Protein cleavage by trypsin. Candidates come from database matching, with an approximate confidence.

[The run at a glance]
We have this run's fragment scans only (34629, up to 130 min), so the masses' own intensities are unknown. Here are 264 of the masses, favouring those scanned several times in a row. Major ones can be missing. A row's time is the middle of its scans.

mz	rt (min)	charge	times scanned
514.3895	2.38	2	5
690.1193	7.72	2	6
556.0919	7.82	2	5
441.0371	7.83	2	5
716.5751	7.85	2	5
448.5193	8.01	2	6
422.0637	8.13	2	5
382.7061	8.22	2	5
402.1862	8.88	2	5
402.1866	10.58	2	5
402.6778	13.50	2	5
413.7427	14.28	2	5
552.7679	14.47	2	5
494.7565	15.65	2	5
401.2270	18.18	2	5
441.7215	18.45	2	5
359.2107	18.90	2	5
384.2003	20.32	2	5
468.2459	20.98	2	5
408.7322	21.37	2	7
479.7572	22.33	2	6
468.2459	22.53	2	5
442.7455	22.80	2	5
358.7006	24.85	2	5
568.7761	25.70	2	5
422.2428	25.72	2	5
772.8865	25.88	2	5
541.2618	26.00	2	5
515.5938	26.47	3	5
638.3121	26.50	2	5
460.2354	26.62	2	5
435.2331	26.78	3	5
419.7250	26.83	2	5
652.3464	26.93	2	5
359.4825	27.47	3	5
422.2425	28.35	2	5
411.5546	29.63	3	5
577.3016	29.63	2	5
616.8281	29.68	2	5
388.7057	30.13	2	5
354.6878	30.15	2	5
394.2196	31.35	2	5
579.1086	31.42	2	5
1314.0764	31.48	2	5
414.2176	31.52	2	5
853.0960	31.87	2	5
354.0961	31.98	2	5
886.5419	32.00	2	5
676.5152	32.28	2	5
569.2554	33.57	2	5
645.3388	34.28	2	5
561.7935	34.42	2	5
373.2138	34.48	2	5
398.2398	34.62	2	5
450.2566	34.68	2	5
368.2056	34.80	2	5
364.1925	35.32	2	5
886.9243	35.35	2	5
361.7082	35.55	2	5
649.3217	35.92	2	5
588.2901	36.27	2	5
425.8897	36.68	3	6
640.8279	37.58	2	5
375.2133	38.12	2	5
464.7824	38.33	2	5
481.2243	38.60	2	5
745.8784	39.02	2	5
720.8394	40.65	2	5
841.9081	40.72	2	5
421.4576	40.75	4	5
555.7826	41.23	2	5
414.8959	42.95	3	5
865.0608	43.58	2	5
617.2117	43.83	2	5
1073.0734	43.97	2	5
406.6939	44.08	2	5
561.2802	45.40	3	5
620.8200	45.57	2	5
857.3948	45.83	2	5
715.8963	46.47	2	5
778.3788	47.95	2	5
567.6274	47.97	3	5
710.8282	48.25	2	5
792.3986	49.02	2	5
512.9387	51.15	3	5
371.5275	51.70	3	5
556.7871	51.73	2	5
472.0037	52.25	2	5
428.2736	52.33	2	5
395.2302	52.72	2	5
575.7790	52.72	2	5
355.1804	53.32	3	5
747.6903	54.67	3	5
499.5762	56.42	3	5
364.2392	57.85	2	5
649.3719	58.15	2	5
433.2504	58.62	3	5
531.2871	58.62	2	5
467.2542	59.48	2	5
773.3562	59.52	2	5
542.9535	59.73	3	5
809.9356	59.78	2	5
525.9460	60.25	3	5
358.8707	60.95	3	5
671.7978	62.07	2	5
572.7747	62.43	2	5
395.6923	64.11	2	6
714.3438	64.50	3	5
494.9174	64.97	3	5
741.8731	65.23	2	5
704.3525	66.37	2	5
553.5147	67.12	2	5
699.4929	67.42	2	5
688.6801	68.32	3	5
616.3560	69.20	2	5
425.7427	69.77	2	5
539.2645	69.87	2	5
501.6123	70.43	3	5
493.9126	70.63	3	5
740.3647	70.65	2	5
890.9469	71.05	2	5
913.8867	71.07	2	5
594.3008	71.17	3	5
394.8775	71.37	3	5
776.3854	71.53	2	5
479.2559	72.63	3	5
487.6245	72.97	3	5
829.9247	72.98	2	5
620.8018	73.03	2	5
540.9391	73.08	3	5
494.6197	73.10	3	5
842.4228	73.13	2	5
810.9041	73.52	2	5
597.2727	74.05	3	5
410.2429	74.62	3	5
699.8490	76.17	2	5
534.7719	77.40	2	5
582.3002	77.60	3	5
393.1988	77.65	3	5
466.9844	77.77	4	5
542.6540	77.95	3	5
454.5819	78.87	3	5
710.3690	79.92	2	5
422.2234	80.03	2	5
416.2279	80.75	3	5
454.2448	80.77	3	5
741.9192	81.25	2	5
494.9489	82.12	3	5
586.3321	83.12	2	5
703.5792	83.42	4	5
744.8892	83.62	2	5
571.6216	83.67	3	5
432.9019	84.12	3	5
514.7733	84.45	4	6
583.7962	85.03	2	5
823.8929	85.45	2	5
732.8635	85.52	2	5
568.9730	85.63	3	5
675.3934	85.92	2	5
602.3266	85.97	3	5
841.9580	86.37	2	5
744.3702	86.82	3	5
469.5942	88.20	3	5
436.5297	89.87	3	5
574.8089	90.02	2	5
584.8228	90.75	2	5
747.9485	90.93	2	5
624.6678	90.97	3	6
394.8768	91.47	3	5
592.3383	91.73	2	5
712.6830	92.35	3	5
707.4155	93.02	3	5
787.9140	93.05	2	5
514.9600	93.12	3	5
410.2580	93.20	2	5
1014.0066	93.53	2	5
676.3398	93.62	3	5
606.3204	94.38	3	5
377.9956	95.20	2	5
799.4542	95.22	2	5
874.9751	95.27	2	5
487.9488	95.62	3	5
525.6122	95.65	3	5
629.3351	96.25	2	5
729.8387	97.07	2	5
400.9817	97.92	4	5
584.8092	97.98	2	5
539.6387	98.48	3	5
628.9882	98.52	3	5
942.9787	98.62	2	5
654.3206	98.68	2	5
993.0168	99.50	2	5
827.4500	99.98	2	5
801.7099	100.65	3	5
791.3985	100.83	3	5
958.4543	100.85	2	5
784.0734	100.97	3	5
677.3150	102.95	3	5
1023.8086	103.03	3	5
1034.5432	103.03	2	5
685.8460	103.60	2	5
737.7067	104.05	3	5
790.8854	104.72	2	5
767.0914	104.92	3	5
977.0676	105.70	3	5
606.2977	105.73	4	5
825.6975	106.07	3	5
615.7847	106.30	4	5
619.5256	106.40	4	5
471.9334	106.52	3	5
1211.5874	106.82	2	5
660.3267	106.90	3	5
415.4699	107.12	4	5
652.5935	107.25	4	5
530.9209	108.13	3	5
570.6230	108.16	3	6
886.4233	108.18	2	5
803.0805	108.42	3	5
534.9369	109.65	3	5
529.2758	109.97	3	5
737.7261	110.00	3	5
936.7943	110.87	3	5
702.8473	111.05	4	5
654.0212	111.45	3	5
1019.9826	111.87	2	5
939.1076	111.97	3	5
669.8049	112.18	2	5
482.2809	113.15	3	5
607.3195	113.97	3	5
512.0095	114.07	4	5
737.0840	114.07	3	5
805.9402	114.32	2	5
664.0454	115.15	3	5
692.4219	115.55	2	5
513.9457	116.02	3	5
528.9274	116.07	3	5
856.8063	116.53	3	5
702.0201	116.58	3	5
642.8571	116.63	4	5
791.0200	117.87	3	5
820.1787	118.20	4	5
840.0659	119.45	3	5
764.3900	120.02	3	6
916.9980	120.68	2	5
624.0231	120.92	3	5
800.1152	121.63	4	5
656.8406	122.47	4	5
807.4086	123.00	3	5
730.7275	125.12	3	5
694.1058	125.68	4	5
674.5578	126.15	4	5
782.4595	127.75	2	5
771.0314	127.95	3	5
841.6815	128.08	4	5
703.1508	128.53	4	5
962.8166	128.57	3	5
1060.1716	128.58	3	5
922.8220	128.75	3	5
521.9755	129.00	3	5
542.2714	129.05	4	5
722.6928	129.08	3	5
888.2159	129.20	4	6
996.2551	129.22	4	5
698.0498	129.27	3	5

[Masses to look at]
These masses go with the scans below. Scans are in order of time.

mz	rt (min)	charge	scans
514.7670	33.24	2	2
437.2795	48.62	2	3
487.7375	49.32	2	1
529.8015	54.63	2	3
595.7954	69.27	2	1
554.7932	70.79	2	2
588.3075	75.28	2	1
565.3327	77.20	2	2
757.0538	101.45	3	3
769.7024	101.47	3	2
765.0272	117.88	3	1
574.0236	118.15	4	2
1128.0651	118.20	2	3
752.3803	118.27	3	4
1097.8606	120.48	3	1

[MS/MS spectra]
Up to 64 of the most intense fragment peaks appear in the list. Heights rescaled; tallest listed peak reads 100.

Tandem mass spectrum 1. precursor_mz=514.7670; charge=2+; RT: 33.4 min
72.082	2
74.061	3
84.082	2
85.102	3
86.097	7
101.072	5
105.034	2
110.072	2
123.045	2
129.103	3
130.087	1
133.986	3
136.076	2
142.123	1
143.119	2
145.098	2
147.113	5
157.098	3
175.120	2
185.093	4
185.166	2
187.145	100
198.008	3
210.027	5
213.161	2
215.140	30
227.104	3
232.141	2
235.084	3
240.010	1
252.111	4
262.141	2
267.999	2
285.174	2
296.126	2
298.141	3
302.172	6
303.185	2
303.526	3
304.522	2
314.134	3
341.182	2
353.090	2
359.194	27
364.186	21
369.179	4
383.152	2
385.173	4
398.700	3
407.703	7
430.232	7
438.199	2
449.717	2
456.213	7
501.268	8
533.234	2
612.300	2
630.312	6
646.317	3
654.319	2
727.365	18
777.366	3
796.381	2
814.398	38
What each peak is: y1 +K 147.113; y2 +D 262.141; y3 +P 359.194; y4 +A 430.232; y5 +A 501.268; y6 +E 630.312; y7 +P 727.365; y7^2 364.186; y8 +S 814.398; y8^2 407.703; b2 +TI 215.140; b3 +S 302.172; y1-H2O 129.103; y1-NH3 130.087; y3-H2O 341.182; y6-H2O 612.300; y8-H2O 796.381; y8-H2O^2 398.700; a1 74.061; a2 187.145; internal-SP-CO 157.098; internal-SP 185.093; internal-PE 227.104; internal-SPE-H2O 296.126; internal-PEA 298.141; internal-SPE 314.134; internal-PEAA 369.179; internal-SPEA 385.173; imm. K-NH3 84.082; imm. L/I 86.097
Call: TISPEAAPDK
Confidence: 99%

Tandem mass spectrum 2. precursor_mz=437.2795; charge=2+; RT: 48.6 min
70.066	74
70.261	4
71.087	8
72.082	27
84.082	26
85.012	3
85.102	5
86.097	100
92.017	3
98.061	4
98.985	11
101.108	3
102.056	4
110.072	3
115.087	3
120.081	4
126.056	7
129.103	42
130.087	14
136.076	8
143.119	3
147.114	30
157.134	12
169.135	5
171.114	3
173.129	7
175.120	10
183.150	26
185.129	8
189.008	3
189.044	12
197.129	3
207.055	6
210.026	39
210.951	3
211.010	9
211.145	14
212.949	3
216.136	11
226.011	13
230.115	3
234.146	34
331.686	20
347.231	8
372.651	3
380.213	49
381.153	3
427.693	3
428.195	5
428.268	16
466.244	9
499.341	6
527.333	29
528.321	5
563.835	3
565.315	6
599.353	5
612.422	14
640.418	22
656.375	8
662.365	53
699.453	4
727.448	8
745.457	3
What each peak is: y1 +K 147.114; y2 +S 234.146; y3 +L 347.231; b4 428.268; b5 +V 527.333; b6 +L 640.418; b7 +S 727.448; y1-H2O 129.103; y1-NH3 130.087; y2-H2O 216.136; a5 499.341; a6 612.422; a7 699.453; imm. V 72.082; imm. K-NH3 84.082; imm. L/I 86.097; imm. K 101.108
Call: RGTLVLSK
Confidence: 50%
Alternative assignments: other (50%)

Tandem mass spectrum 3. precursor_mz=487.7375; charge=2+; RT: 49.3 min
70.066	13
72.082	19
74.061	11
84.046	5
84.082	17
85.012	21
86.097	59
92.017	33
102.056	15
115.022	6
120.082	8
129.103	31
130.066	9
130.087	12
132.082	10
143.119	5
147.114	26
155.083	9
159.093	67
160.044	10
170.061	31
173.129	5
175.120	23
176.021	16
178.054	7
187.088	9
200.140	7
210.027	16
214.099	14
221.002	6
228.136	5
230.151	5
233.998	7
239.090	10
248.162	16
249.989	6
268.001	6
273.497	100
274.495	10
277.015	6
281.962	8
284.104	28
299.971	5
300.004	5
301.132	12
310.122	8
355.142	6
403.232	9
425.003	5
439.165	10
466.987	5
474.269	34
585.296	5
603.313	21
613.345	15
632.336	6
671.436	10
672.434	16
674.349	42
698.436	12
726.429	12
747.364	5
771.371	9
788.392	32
What each peak is: y1 +R 175.120; y3 +VE 403.232; y4 +A 474.269; y5 +E 603.313; y6 +A 674.349; y7 +N 788.392; b2 +WN 301.132; y5-H2O 585.296; y7-NH3 771.371; b2-NH3 284.104; b3-NH3 355.142; imm. V 72.082; imm. E-H2O 84.046; imm. E 102.056; imm. W 159.093
Call: WNAEAVER
Confidence: 99%

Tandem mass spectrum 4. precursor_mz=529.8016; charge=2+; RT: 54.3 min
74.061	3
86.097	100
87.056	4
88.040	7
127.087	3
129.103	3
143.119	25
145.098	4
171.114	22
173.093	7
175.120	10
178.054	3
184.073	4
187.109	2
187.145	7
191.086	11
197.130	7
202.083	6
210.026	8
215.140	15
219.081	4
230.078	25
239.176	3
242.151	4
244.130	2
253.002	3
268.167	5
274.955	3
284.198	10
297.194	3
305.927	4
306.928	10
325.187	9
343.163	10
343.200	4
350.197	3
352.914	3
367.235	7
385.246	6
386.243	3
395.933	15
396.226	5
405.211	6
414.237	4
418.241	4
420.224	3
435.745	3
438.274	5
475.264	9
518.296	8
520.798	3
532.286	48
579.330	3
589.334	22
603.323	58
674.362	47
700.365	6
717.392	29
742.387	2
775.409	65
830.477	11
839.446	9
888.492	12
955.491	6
What each peak is: y1 +R 175.120; y4 +SVG 418.241; y5 +G 475.264; y6 +G 532.286; y7 +A 603.323; y8 +A 674.362; y9 +T 775.409; y10 +I 888.492; b2 +GI 171.114; b3 +I 284.198; b4 +T 385.246; y10-H2O^2 435.745; b4-H2O 367.235; b5-H2O 438.274; a2 143.119; precursor-H2O^2 520.798; internal-TA-CO 145.098; internal-TA 173.093; internal-GGS-H2O 184.073; internal-SV 187.109; internal-IT-CO 187.145; internal-IT-H2O 197.130; internal-GGS 202.083; internal-IT 215.140; internal-TAA 244.130; imm. T 74.061; imm. L/I 86.097
Call: GIITAAGGSVGR
Confidence: 99%
Another precursor seems to contribute: NDIQAITER (2+), giving b2 230.078; b3 343.163; y3 405.211; y4 518.296; y5 589.334; y6 717.392; y7 830.477

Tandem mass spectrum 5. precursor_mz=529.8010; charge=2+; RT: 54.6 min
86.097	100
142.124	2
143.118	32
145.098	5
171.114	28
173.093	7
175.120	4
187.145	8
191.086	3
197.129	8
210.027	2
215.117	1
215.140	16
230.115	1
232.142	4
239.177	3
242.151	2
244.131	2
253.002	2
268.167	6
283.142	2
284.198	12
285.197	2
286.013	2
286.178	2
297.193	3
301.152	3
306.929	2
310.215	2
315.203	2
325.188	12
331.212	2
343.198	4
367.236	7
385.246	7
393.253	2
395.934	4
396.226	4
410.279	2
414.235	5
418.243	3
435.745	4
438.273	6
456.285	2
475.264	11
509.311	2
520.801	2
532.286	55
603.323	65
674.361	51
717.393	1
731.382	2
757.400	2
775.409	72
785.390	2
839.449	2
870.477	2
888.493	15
Same precursor as scan 4 and at about the same time. Recurring here: that scan's y1, y4, y5, y6, y7, y8, y9 and y10.
What each peak is: y1 +R 175.120; y2 +G 232.142; y3 +V 331.212; y4 +S 418.243; y5 +G 475.264; y6 +G 532.286; y7 +A 603.323; y8 +A 674.361; y9 +T 775.409; y10 +I 888.493; b2 +GI 171.114; b3 +I 284.198; b4 +T 385.246; b5 +A 456.285; y2-NH3 215.117; y9-H2O 757.400; y10-H2O 870.477; y10-H2O^2 435.745; b4-H2O 367.236; b5-H2O 438.273; b6-H2O 509.311; a2 143.118; precursor-H2O^2 520.801; internal-TA-CO 145.098; internal-TA 173.093; internal-IT-CO 187.145; internal-IT-H2O 197.129; internal-IT 215.140; internal-TAA 244.131; internal-ITA-H2O 268.167; internal-ITA 286.178; internal-TAAG 301.152; imm. L/I 86.097
Call: GIITAAGGSVGR
Confidence: 99%

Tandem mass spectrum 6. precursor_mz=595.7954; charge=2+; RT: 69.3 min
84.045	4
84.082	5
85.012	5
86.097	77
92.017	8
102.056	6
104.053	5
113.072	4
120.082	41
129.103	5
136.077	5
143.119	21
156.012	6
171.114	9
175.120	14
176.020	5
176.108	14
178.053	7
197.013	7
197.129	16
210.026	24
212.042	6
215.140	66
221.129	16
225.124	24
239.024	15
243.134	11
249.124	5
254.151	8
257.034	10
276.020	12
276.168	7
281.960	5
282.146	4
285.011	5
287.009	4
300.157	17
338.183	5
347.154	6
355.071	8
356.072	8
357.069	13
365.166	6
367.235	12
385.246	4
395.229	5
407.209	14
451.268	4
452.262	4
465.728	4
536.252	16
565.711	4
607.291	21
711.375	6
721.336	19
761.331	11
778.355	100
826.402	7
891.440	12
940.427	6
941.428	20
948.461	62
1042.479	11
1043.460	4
What each peak is: y1 +R 175.120; y2 +T 276.168; y3 +M 407.209; y4 +E 536.252; y5 +A 607.291; y6 +N 721.336; y7 +G 778.355; y8 +L 891.440; y9 +G 948.461; b2 +EL 243.134; b3 +G 300.157; y7-NH3 761.331; y9-H2O^2 465.728; b2-H2O 225.124; b3-H2O 282.146; b4-H2O 395.229; a1 102.056; a2 215.140; internal-LG-CO 143.119; internal-LG 171.114; imm. E-H2O 84.045; imm. L/I 86.097; imm. M 104.053
Call: ELGLGNAEMTR
Confidence: 99%

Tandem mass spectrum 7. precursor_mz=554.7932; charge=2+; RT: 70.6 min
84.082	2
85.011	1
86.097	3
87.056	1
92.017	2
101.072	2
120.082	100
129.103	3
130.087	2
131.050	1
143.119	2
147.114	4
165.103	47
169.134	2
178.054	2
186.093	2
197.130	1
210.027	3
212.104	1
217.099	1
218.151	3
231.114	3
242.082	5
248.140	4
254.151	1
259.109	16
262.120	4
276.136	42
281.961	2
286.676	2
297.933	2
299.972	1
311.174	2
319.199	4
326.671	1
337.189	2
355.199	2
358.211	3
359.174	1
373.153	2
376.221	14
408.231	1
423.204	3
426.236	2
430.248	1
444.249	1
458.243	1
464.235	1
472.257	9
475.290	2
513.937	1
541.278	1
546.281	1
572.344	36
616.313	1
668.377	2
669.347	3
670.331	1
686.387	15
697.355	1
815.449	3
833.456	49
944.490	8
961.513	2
What each peak is: y1 +K 147.114; y2 +A 218.151; y3 +T 319.199; y4 +G 376.221; y5 +V 475.290; y6 +P 572.344; y6^2 286.676; y7 +N 686.387; y8 +F 833.456; y9 +Q 961.513; b2 +FQ 276.136; b3 +F 423.204; y1-H2O 129.103; y1-NH3 130.087; y4-H2O 358.211; y7-H2O 668.377; y8-H2O 815.449; y8-H2O^2 408.231; y9-NH3 944.490; y9-H2O^2 472.257; b2-NH3 259.109; a2 248.140; precursor-NH3^2 546.281; internal-PV-CO 169.134; internal-PV 197.130; internal-NP 212.104; internal-PVG 254.151; internal-FN 262.120; internal-NPV 311.174; internal-PVGT 355.199; internal-FNP 359.174; internal-PVGTA 426.236; internal-FNPV 458.243; imm. K-NH3 84.082; imm. N 87.056; imm. Q 101.072; imm. F 120.082
Call: FQFNPVGTAK
Confidence: 99%

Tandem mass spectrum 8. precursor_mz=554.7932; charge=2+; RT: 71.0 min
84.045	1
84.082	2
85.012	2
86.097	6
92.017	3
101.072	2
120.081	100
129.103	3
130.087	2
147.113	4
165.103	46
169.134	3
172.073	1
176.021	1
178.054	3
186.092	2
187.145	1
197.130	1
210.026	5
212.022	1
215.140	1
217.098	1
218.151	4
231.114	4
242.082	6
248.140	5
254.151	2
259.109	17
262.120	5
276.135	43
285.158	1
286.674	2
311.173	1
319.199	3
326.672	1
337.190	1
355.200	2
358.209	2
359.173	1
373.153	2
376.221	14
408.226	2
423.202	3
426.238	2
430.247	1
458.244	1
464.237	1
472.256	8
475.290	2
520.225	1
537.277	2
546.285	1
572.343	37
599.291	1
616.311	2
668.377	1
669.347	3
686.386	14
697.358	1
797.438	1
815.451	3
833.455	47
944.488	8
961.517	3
Same precursor as scan 7 and at about the same time. The peaks in common include scan 7's y3, y4, y5, y6, y6^2, y7, y8 and y9.
What each peak is: y1 +K 147.113; y2 +A 218.151; y3 +T 319.199; y4 +G 376.221; y5 +V 475.290; y6 +P 572.343; y6^2 286.674; y7 +N 686.386; y8 +F 833.455; y9 +Q 961.517; b2 +FQ 276.135; b3 +F 423.202; y1-H2O 129.103; y1-NH3 130.087; y4-H2O 358.209; y7-H2O 668.377; y8-H2O 815.451; y8-H2O^2 408.226; y9-NH3 944.488; y9-H2O^2 472.256; b2-NH3 259.109; b4-NH3 520.225; a2 248.140; precursor-NH3^2 546.285; internal-PV-CO 169.134; internal-PV 197.130; internal-PVG 254.151; internal-FN 262.120; internal-NPV 311.173; internal-PVGT 355.200; internal-FNP 359.173; internal-PVGTA 426.238; internal-FNPV 458.244; imm. Q-NH3 84.045; imm. K-NH3 84.082; imm. Q 101.072; imm. F 120.081
Call: FQFNPVGTAK
Confidence: 99%

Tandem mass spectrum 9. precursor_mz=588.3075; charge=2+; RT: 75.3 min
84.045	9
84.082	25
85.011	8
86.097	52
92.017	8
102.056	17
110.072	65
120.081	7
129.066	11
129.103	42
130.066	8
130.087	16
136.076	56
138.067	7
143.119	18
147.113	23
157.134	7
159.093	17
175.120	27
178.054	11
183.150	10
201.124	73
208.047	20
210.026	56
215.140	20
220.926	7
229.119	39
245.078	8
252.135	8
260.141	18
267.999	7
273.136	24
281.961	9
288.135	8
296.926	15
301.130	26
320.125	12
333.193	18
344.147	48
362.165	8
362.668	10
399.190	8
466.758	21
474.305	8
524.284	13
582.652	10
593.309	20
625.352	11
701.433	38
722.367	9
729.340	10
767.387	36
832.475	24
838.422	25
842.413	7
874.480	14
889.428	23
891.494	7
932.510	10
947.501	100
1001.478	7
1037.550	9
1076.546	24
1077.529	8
What each peak is: y1 +R 175.120; y4 +TVV 474.305; y6 +IN 701.433; y7 +M 832.475; y8 +D 947.501; y9 +E 1076.546; b2 +VE 229.119; b3 +D 344.147; a2 201.124; imm. E-H2O 84.045; imm. L/I 86.097; imm. E 102.056
Call: VEDMINTVVR
Confidence: 99%

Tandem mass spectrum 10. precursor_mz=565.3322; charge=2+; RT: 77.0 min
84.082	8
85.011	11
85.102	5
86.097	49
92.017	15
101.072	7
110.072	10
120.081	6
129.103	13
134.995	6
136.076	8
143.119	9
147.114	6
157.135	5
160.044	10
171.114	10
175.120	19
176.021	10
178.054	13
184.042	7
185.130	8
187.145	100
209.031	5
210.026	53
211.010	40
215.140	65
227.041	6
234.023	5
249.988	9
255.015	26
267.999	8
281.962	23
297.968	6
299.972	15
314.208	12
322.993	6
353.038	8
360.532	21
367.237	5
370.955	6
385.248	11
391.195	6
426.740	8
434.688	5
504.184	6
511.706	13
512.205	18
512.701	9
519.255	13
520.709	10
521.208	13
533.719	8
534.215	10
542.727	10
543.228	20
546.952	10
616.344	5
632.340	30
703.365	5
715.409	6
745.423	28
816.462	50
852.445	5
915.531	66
What each peak is: y1 +R 175.120; y3 +SE 391.195; y4 +Q 519.255; y5 +I 632.340; y6 +I 745.423; y7 +A 816.462; y8 +V 915.531; b2 +TI 215.140; b3 +V 314.208; b4 +A 385.248; b4-H2O 367.237; a2 187.145; internal-VA-CO 143.119; internal-AI-CO 157.135; internal-VA 171.114; internal-AI 185.130; imm. L/I 86.097; imm. Q 101.072
Call: TIVAIIQSER
Confidence: 99%

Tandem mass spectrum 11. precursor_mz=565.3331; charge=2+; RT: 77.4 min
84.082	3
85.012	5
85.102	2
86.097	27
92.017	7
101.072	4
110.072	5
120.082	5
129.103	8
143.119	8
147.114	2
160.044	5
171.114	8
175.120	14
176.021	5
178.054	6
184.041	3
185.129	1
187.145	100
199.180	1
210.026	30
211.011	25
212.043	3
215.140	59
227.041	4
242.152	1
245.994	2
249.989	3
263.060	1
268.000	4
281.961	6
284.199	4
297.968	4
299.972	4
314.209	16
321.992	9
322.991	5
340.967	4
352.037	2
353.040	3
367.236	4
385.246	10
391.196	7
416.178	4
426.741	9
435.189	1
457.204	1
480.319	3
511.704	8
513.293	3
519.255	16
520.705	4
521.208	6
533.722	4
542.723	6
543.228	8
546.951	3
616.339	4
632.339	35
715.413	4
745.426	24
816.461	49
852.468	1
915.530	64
Same precursor as scan 10 and at about the same time. The peaks in common include that scan's b4, y1, y3, y4, y5, y6, y7 and y8.
What each peak is: y1 +R 175.120; y3 +SE 391.196; y4 +Q 519.255; y5 +I 632.339; y6 +I 745.426; y7 +A 816.461; y8 +V 915.530; b2 +TI 215.140; b3 +V 314.209; b4 +A 385.246; b4-H2O 367.236; b5-H2O 480.319; a2 187.145; internal-VA-CO 143.119; internal-VA 171.114; internal-AI 185.129; internal-IQ 242.152; internal-IVA 284.199; imm. L/I 86.097; imm. Q 101.072
Call: TIVAIIQSER
Confidence: 99%

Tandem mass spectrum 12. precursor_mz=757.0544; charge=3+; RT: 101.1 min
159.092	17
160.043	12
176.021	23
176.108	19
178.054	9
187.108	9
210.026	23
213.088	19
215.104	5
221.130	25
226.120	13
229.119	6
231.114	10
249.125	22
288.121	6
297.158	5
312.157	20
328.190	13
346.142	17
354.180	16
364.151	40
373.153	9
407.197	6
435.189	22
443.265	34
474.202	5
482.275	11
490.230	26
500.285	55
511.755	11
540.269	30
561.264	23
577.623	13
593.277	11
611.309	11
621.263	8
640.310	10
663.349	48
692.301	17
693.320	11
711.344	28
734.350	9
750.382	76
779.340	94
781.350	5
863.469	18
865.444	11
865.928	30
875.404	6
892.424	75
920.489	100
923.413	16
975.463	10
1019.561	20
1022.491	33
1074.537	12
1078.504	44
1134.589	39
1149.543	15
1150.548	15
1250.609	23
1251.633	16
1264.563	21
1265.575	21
What each peak is: y4 443.265; y5 +G 500.285; y6 +Y 663.349; y7 +S 750.382; y8 +L 863.469; y9 +G 920.489; y10 +V 1019.561; y11 +D 1134.589; b6 640.310; b7 +A 711.344; b9 +PD 923.413; b10 +V 1022.491; b10^2 511.755; b12 +ID 1250.609; internal-PQA 297.158; internal-PDV 312.157; internal-DVI 328.190; internal-GPQA 354.180; internal-PDVID 540.269
Call: DNKGPQAPDVIDVGLSYGPQAK
Confidence: 99%
Another precursor seems to contribute: FTDAWLSMAGNGDK (2+), giving b2 249.125; b3 364.151; b4 435.189; y5 490.230; y6 561.264; b6 734.350; y8 779.340; y9 892.424; y10 1078.504; y11 1149.543; y12 1264.563

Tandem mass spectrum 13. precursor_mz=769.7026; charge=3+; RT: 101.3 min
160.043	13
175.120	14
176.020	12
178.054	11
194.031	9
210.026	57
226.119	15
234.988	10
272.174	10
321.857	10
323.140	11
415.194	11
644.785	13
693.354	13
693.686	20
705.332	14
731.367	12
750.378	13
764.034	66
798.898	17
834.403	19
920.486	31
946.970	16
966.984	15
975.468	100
What each peak is: y7 750.378; y9 +GL 920.486; y16^2 834.403; y18^2 +PQ 946.970; y19^2 +G 975.468; y21^3 +NK 731.367; b4 415.194; b12^2 644.785; precursor-NH3^3 764.034; internal-PQ 226.119
Call: DNKGPQAPDVIDVGLSYGPQAK plus a calcium ion in place of two protons (+37.947 Da), site not determined
Confidence: 40%
Alternative assignments: other (60%)

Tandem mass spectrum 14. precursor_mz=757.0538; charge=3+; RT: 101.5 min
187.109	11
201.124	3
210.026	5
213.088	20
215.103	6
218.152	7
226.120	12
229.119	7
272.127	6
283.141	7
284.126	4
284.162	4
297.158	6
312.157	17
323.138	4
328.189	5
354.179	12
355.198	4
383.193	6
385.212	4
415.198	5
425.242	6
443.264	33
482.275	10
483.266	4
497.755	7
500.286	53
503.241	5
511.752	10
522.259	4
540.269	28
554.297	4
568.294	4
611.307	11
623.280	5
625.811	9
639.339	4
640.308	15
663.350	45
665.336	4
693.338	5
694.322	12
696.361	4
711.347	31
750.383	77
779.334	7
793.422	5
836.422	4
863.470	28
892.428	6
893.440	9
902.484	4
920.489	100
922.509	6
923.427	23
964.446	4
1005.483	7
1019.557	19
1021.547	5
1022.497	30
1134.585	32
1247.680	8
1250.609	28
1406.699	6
The same precursor as scan 12 and at about the same time. Recurring here: scan 12's y4, y5, y6, y7, y8, y9, y10 and y11.
What each peak is: y2 +AK 218.152; y4 +PQ 443.264; y5 +G 500.286; y6 +Y 663.350; y7 +S 750.383; y8 +L 863.470; y9 +G 920.489; y10 +V 1019.557; y11 +D 1134.585; y12 +I 1247.680; b4 415.198; b6 +PQ 640.308; b7 +A 711.347; b9 +PD 923.427; b10 +V 1022.497; b10^2 511.752; b11^2 +I 568.294; b12 +D 1250.609; b12^2 625.811; b14 +VG 1406.699; y2-NH3 201.124; y9-H2O 902.484; b6-NH3 623.280; b7-H2O 693.338; b7-NH3 694.322; b10-NH3^2 503.241; internal-DV-CO 187.109; internal-PD 213.088; internal-DV 215.103; internal-PQ 226.120; internal-ID 229.119; internal-DVG 272.127; internal-GPQ 283.141; internal-APD 284.126; internal-PQA 297.158; internal-PDV 312.157; internal-DVI 328.189; internal-GPQA 354.179; internal-APDV 383.193; internal-IDVG 385.212; internal-PDVI 425.242; internal-PDVID 540.269; internal-PDVIDV 639.339
Call: DNKGPQAPDVIDVGLSYGPQAK
Confidence: 99%

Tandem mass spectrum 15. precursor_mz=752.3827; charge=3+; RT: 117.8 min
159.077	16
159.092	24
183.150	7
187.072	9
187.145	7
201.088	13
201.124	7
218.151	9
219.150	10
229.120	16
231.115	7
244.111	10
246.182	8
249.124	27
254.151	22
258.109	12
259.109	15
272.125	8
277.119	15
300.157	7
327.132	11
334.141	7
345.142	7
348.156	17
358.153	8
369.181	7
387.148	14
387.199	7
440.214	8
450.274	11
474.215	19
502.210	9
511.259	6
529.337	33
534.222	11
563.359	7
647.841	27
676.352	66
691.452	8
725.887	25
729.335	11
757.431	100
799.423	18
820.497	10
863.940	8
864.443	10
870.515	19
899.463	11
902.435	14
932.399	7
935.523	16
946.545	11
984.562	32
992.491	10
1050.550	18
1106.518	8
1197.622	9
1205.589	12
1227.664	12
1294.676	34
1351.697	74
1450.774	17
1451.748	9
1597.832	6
What each peak is: y2 +VK 246.182; y4 +GF 450.274; y5 +L 563.359; y6 +K 691.452; y7 +E 820.497; y8 +D 935.523; y9 +D 1050.550; y10 +F 1197.622; y11 +P 1294.676; y11^2 647.841; y12 +G 1351.697; y12^2 676.352; y13 +V 1450.774; y13^2 725.887; y14 +F 1597.832; y14^2 799.423; y15^2 +E 863.940; y16^2 +A 899.463; y18^2 +DA 992.491; b2 +GT 159.077; b12 1205.589; b3-H2O 254.151; b4-H2O 369.181; b5-H2O 440.214; b6-H2O 511.259; internal-DA 187.072; internal-AE 201.088; internal-ID-CO 201.124; internal-ID 229.120; internal-DAA 258.109; internal-AAE 272.125; internal-IDA 300.157; internal-AEF 348.156; y15^2 13C 864.443
Call: GTIDAAEFVGPFDDEKLGFVK
Confidence: 99%
Another precursor seems to contribute: EFGWNLPMPTIAK (2+), giving y2 218.151; b2 277.119; b3 334.141; y5 529.337; y7 757.431; y8 870.515; y9 984.562; y11 1227.664

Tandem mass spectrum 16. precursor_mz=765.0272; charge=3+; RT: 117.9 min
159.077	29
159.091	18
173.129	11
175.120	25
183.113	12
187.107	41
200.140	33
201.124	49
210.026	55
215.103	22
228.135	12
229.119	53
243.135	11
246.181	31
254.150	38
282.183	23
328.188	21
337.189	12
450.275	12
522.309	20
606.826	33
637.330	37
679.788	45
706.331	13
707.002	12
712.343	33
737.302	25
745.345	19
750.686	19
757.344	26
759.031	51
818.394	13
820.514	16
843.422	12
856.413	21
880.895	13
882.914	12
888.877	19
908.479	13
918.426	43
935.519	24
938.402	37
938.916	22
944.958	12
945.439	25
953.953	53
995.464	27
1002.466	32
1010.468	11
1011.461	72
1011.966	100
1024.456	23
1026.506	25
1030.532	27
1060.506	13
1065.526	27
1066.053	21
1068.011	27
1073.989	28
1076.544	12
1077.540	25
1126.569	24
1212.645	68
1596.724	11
Against scan 15, the neutral mass is about 37.93 Da heavier. The peaks in common include that scan's b2, y2, y4 and y8. Shifted by that mass, divided by the ion's charge: scan 15's y14^2 to 818.394, y15^2 to 882.914, y16^2 to 918.426, y18^2 to 1011.461.
What each peak is: y2 +VK 246.181; y4 +GF 450.275; y5^2 +L 282.183; y8 +DEK 935.519; y14^2 818.394; y15^2 +E 882.914; y16^2 +A 918.426; y17^2 +A 953.953; y18^2 +D 1011.461; y19^2 +I 1068.011; y19^3 712.343; b2 +GT 159.077; b19^2 1024.456; b20^2 +V 1073.989; y17-H2O^2 944.958; y17-NH3^2 945.439; y18-H2O^2 1002.466; b3-H2O 254.150; precursor-H2O^3 759.031; y18^2 13C 1011.966
Call: GTIDAAEFVGPFDDEKLGFVK + a calcium ion in place of two protons (+37.947 Da) (site open)
Confidence: 90%

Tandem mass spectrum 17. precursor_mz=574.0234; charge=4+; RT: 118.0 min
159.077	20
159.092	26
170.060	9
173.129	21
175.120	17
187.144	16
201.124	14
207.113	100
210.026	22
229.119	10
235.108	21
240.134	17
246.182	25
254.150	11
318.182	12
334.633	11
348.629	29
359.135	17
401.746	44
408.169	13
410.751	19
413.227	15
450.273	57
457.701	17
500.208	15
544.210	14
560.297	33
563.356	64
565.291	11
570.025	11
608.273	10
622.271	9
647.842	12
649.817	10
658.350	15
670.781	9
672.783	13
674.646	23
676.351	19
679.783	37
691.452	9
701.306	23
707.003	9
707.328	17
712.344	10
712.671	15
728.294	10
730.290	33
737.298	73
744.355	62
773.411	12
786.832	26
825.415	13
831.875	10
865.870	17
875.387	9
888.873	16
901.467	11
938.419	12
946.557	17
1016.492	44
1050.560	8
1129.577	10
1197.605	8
The same neutral mass as scan 16, in a different charge state and at about the same time. A modification may sit on another residue here, which would move the fragments between the two sites. Recurring here: scan 16's b2, y2, y4 and y19^3.
What each peak is: y2 +VK 246.182; y4 +GF 450.273; y5 +L 563.356; y6 +K 691.452; y7^2 +E 410.751; y9 +DD 1050.560; y11^2 +PF 647.842; y12^2 +G 676.351; y18^3 674.646; y19^3 +I 712.344; b2 +GT 159.077; b16^2 865.870; y7-H2O^2 401.746; b3-H2O 254.150; internal-LGF 318.182
Call: GTIDAAEFVGPFDDEKLGFVK + a calcium ion in place of two protons (+37.947 Da) (site open)
Confidence: 90%

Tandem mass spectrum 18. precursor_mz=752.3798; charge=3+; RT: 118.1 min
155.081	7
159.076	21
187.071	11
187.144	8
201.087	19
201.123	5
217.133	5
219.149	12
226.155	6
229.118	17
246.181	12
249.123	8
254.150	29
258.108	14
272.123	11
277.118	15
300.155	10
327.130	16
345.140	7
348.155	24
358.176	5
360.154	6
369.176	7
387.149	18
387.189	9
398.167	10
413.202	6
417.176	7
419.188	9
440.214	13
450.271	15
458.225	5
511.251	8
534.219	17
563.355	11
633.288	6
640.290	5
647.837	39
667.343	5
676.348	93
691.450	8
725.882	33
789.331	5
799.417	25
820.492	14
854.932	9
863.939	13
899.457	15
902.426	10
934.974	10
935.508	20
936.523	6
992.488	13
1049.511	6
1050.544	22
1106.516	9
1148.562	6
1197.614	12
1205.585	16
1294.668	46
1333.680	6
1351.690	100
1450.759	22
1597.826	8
Same precursor as scan 15 and at about the same time. The peaks in common include that scan's y12^2, y13, y13^2, y14, y14^2, y15^2, y16^2 and y18^2.
What each peak is: y2 +VK 246.181; y4 +GF 450.271; y5 +L 563.355; y6 +K 691.450; y7 +E 820.492; y9 +DD 1050.544; y10 +F 1197.614; y11 +P 1294.668; y11^2 647.837; y12 +G 1351.690; y12^2 676.348; y13 +V 1450.759; y13^2 725.882; y14 +F 1597.826; y14^2 799.417; y15^2 +E 863.939; y16^2 +A 899.457; y17^2 +A 934.974; y18^2 +D 992.488; b2 +GT 159.076; b4 +ID 387.189; b5 +A 458.225; b12 1205.585; y12-H2O 1333.680; y12-H2O^2 667.343; y15-H2O^2 854.932; b3-H2O 254.150; b4-H2O 369.176; b5-H2O 440.214; b6-H2O 511.251; b7-H2O 640.290; internal-GP 155.081; internal-DA 187.071; internal-AE 201.087; internal-ID-CO 201.123; internal-ID 229.118; internal-EF-CO 249.123; internal-DAA 258.108; internal-AAE 272.123; internal-EF 277.118; internal-IDA 300.155; internal-AEF 348.155; internal-PFD 360.154; internal-DAAE 387.149; internal-GPFD 417.176
Call: GTIDAAEFVGPFDDEKLGFVK
Confidence: 99%

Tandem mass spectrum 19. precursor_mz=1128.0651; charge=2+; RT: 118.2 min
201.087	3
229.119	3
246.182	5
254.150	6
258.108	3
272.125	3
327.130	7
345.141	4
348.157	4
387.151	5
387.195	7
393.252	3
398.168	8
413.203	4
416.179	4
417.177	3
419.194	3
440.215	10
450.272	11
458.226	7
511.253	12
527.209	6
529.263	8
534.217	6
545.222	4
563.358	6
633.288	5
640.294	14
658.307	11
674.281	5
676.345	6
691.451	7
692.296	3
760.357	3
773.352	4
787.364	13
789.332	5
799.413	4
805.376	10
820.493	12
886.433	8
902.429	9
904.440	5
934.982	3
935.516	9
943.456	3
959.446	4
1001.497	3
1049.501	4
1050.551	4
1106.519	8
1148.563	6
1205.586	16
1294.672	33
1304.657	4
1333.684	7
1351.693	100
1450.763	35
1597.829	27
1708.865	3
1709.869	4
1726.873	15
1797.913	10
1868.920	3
The same neutral mass as scan 18, in a different charge state and at about the same time. The peaks in common include scan 18's y9, y11, y12, y12^2, y13, y14, y14^2 and y17^2.
What each peak is: y2 +VK 246.182; y3 +F 393.252; y4 +G 450.272; y5 +L 563.358; y6 +K 691.451; y7 +E 820.493; y8 +D 935.516; y9 +D 1050.551; y11 +PF 1294.672; y12 +G 1351.693; y12^2 676.345; y13 +V 1450.763; y14 +F 1597.829; y14^2 799.413; y15 +E 1726.873; y16 +A 1797.913; y17^2 +A 934.982; b5 458.226; b6 +A 529.263; b7 +E 658.307; b8 +F 805.376; b9 +V 904.440; b12 +GPF 1205.586; y12-H2O 1333.684; y15-H2O 1708.865; b3-H2O 254.150; b5-H2O 440.215; b6-H2O 511.253; b7-H2O 640.294; b8-H2O 787.364; b9-H2O 886.433; b10-H2O 943.456; internal-AE 201.087; internal-ID 229.119; internal-DAA 258.108; internal-AAE 272.125; internal-AEF 348.157; internal-DAAE 387.151; internal-GPFD 417.177; internal-AAEF 419.194; y15-H2O 13C 1709.869
Call: GTIDAAEFVGPFDDEKLGFVK
Confidence: 99%

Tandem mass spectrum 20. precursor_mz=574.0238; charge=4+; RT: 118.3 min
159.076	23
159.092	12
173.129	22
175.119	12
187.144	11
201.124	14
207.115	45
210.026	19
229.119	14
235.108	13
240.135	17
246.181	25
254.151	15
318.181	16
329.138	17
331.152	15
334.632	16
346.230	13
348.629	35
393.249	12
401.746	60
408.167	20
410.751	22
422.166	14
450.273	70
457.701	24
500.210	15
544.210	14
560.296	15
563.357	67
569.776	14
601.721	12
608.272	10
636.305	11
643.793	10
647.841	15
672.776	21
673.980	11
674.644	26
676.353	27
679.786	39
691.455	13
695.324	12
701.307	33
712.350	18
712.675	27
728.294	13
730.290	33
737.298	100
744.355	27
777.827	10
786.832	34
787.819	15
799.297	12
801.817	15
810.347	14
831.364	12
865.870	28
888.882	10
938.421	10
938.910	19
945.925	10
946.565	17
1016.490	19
Same precursor as scan 17 and at about the same time. A modification may sit on another residue here, which would move the fragments between the two sites. The peaks in common include that scan's y4, y5, y6, y7^2, y11^2, y12^2, y18^3 and y19^3.
What each peak is: y2 +VK 246.181; y3 +F 393.249; y4 +G 450.273; y5 +L 563.357; y6 +K 691.455; y6^2 346.230; y7^2 +E 410.751; y11^2 647.841; y12^2 +G 676.353; y17^3 636.305; y18^3 +D 674.644; y19^3 +I 712.350; b2 +GT 159.076; b16^2 865.870; y7-H2O^2 401.746; b3-H2O 254.151; precursor-NH3^4 569.776; internal-LGF 318.181
Call: GTIDAAEFVGPFDDEKLGFVK with a calcium ion in place of two protons (+37.947 Da) (unlocalised)
Confidence: 90%

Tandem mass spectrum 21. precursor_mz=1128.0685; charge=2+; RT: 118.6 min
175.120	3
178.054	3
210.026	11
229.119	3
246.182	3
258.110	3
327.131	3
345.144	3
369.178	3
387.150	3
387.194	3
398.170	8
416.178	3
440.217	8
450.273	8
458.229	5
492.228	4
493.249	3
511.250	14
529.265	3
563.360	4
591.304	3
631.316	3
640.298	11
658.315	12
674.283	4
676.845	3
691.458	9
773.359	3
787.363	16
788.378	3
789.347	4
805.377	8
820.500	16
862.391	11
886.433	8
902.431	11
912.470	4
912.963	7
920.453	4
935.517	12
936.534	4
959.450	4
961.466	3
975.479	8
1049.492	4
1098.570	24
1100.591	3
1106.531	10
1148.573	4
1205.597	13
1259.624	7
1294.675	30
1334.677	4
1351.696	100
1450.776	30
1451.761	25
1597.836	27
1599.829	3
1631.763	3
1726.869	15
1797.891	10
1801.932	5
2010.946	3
Same neutral mass as scan 15, in a different charge state. Recurring here: that scan's y5, y6, y7, y8, y11, y12, y13 and y14.
What each peak is: y2 +VK 246.182; y4 +GF 450.273; y5 +L 563.360; y6 +K 691.458; y7 +E 820.500; y8 +D 935.517; y11 +PFD 1294.675; y12 +G 1351.696; y13 +V 1450.776; y14 +F 1597.836; y15 +E 1726.869; y16 +A 1797.891; b4 387.194; b5 +A 458.229; b6 +A 529.265; b7 +E 658.315; b8 +F 805.377; b10 +VG 961.466; b12 +PF 1205.597; y12-NH3 1334.677; b4-H2O 369.178; b5-H2O 440.217; b6-H2O 511.250; b7-H2O 640.298; b8-H2O 787.363; b9-H2O 886.433; internal-ID 229.119; internal-DAA 258.110
Call: GTIDAAEFVGPFDDEKLGFVK
Confidence: 99%

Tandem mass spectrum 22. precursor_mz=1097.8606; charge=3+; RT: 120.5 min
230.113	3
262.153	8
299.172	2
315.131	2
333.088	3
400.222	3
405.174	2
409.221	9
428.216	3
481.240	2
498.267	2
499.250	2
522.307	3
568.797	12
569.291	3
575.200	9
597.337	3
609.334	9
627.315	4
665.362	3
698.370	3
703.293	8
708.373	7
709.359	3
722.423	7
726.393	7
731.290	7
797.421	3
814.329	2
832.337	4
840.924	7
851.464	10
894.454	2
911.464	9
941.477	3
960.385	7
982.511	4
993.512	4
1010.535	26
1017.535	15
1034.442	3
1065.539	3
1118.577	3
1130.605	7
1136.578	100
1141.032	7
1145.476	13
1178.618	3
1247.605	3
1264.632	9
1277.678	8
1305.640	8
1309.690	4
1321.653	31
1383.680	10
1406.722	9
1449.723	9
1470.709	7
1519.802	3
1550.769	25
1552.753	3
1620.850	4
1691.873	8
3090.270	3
What each peak is: y2 +SR 262.153; y3 +F 409.221; y4 +L 522.307; y5 +S 609.334; y6 +L 722.423; y7 +E 851.464; y8 +M 982.511; y10 +PG 1136.578; y10^2 568.797; y11 +Q 1264.632; y12 +G 1321.653; y13 +Q 1449.723; y14 +T 1550.769; y21^2 1141.032; b4 315.131; b5 +I 428.216; b6 +A 499.250; b7 +Q 627.315; b9 +VA 797.421; b11 +GG 911.464; b12 +V 1010.535; b14 +PA 1178.618; y10-H2O 1118.577; y11-NH3 1247.605; b6-H2O 481.240; b8-H2O 708.373; b8-NH3 709.359; b12-NH3 993.512; a3 230.113; a5 400.222; internal-AQV 299.172; internal-C[Carbamidomethyl]DG 333.088; internal-PAMC[Carbamidomethyl]D 575.200
Call: EAGGIAQVAGGVPAMC[Carbamidomethyl]DGVTQGQPGMELSLFSR isolated at M+1
Confidence: 99%

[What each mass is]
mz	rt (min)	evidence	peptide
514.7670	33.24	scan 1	TISPEAAPDK
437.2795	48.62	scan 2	RGTLVLSK (uncertain)
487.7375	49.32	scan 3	WNAEAVER
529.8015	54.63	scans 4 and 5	GIITAAGGSVGR
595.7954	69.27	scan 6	ELGLGNAEMTR
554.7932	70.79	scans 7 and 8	FQFNPVGTAK
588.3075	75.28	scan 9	VEDMINTVVR
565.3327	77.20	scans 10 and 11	TIVAIIQSER
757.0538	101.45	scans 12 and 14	DNKGPQAPDVIDVGLSYGPQAK
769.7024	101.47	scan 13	DNKGPQAPDVIDVGLSYGPQAK, carrying a calcium ion in place of two protons (+37.947 Da) at an undetermined site (only a guess)
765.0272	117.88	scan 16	GTIDAAEFVGPFDDEKLGFVK and a calcium ion in place of two protons (+37.947 Da), position not fixed by the fragments
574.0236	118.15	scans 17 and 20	GTIDAAEFVGPFDDEKLGFVK with a calcium ion in place of two protons (+37.947 Da) (unlocalised)
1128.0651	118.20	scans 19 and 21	GTIDAAEFVGPFDDEKLGFVK
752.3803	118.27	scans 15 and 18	GTIDAAEFVGPFDDEKLGFVK
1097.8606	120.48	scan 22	EAGGIAQVAGGVPAMC[Carbamidomethyl]DGVTQGQPGMELSLFSR isolated at M+1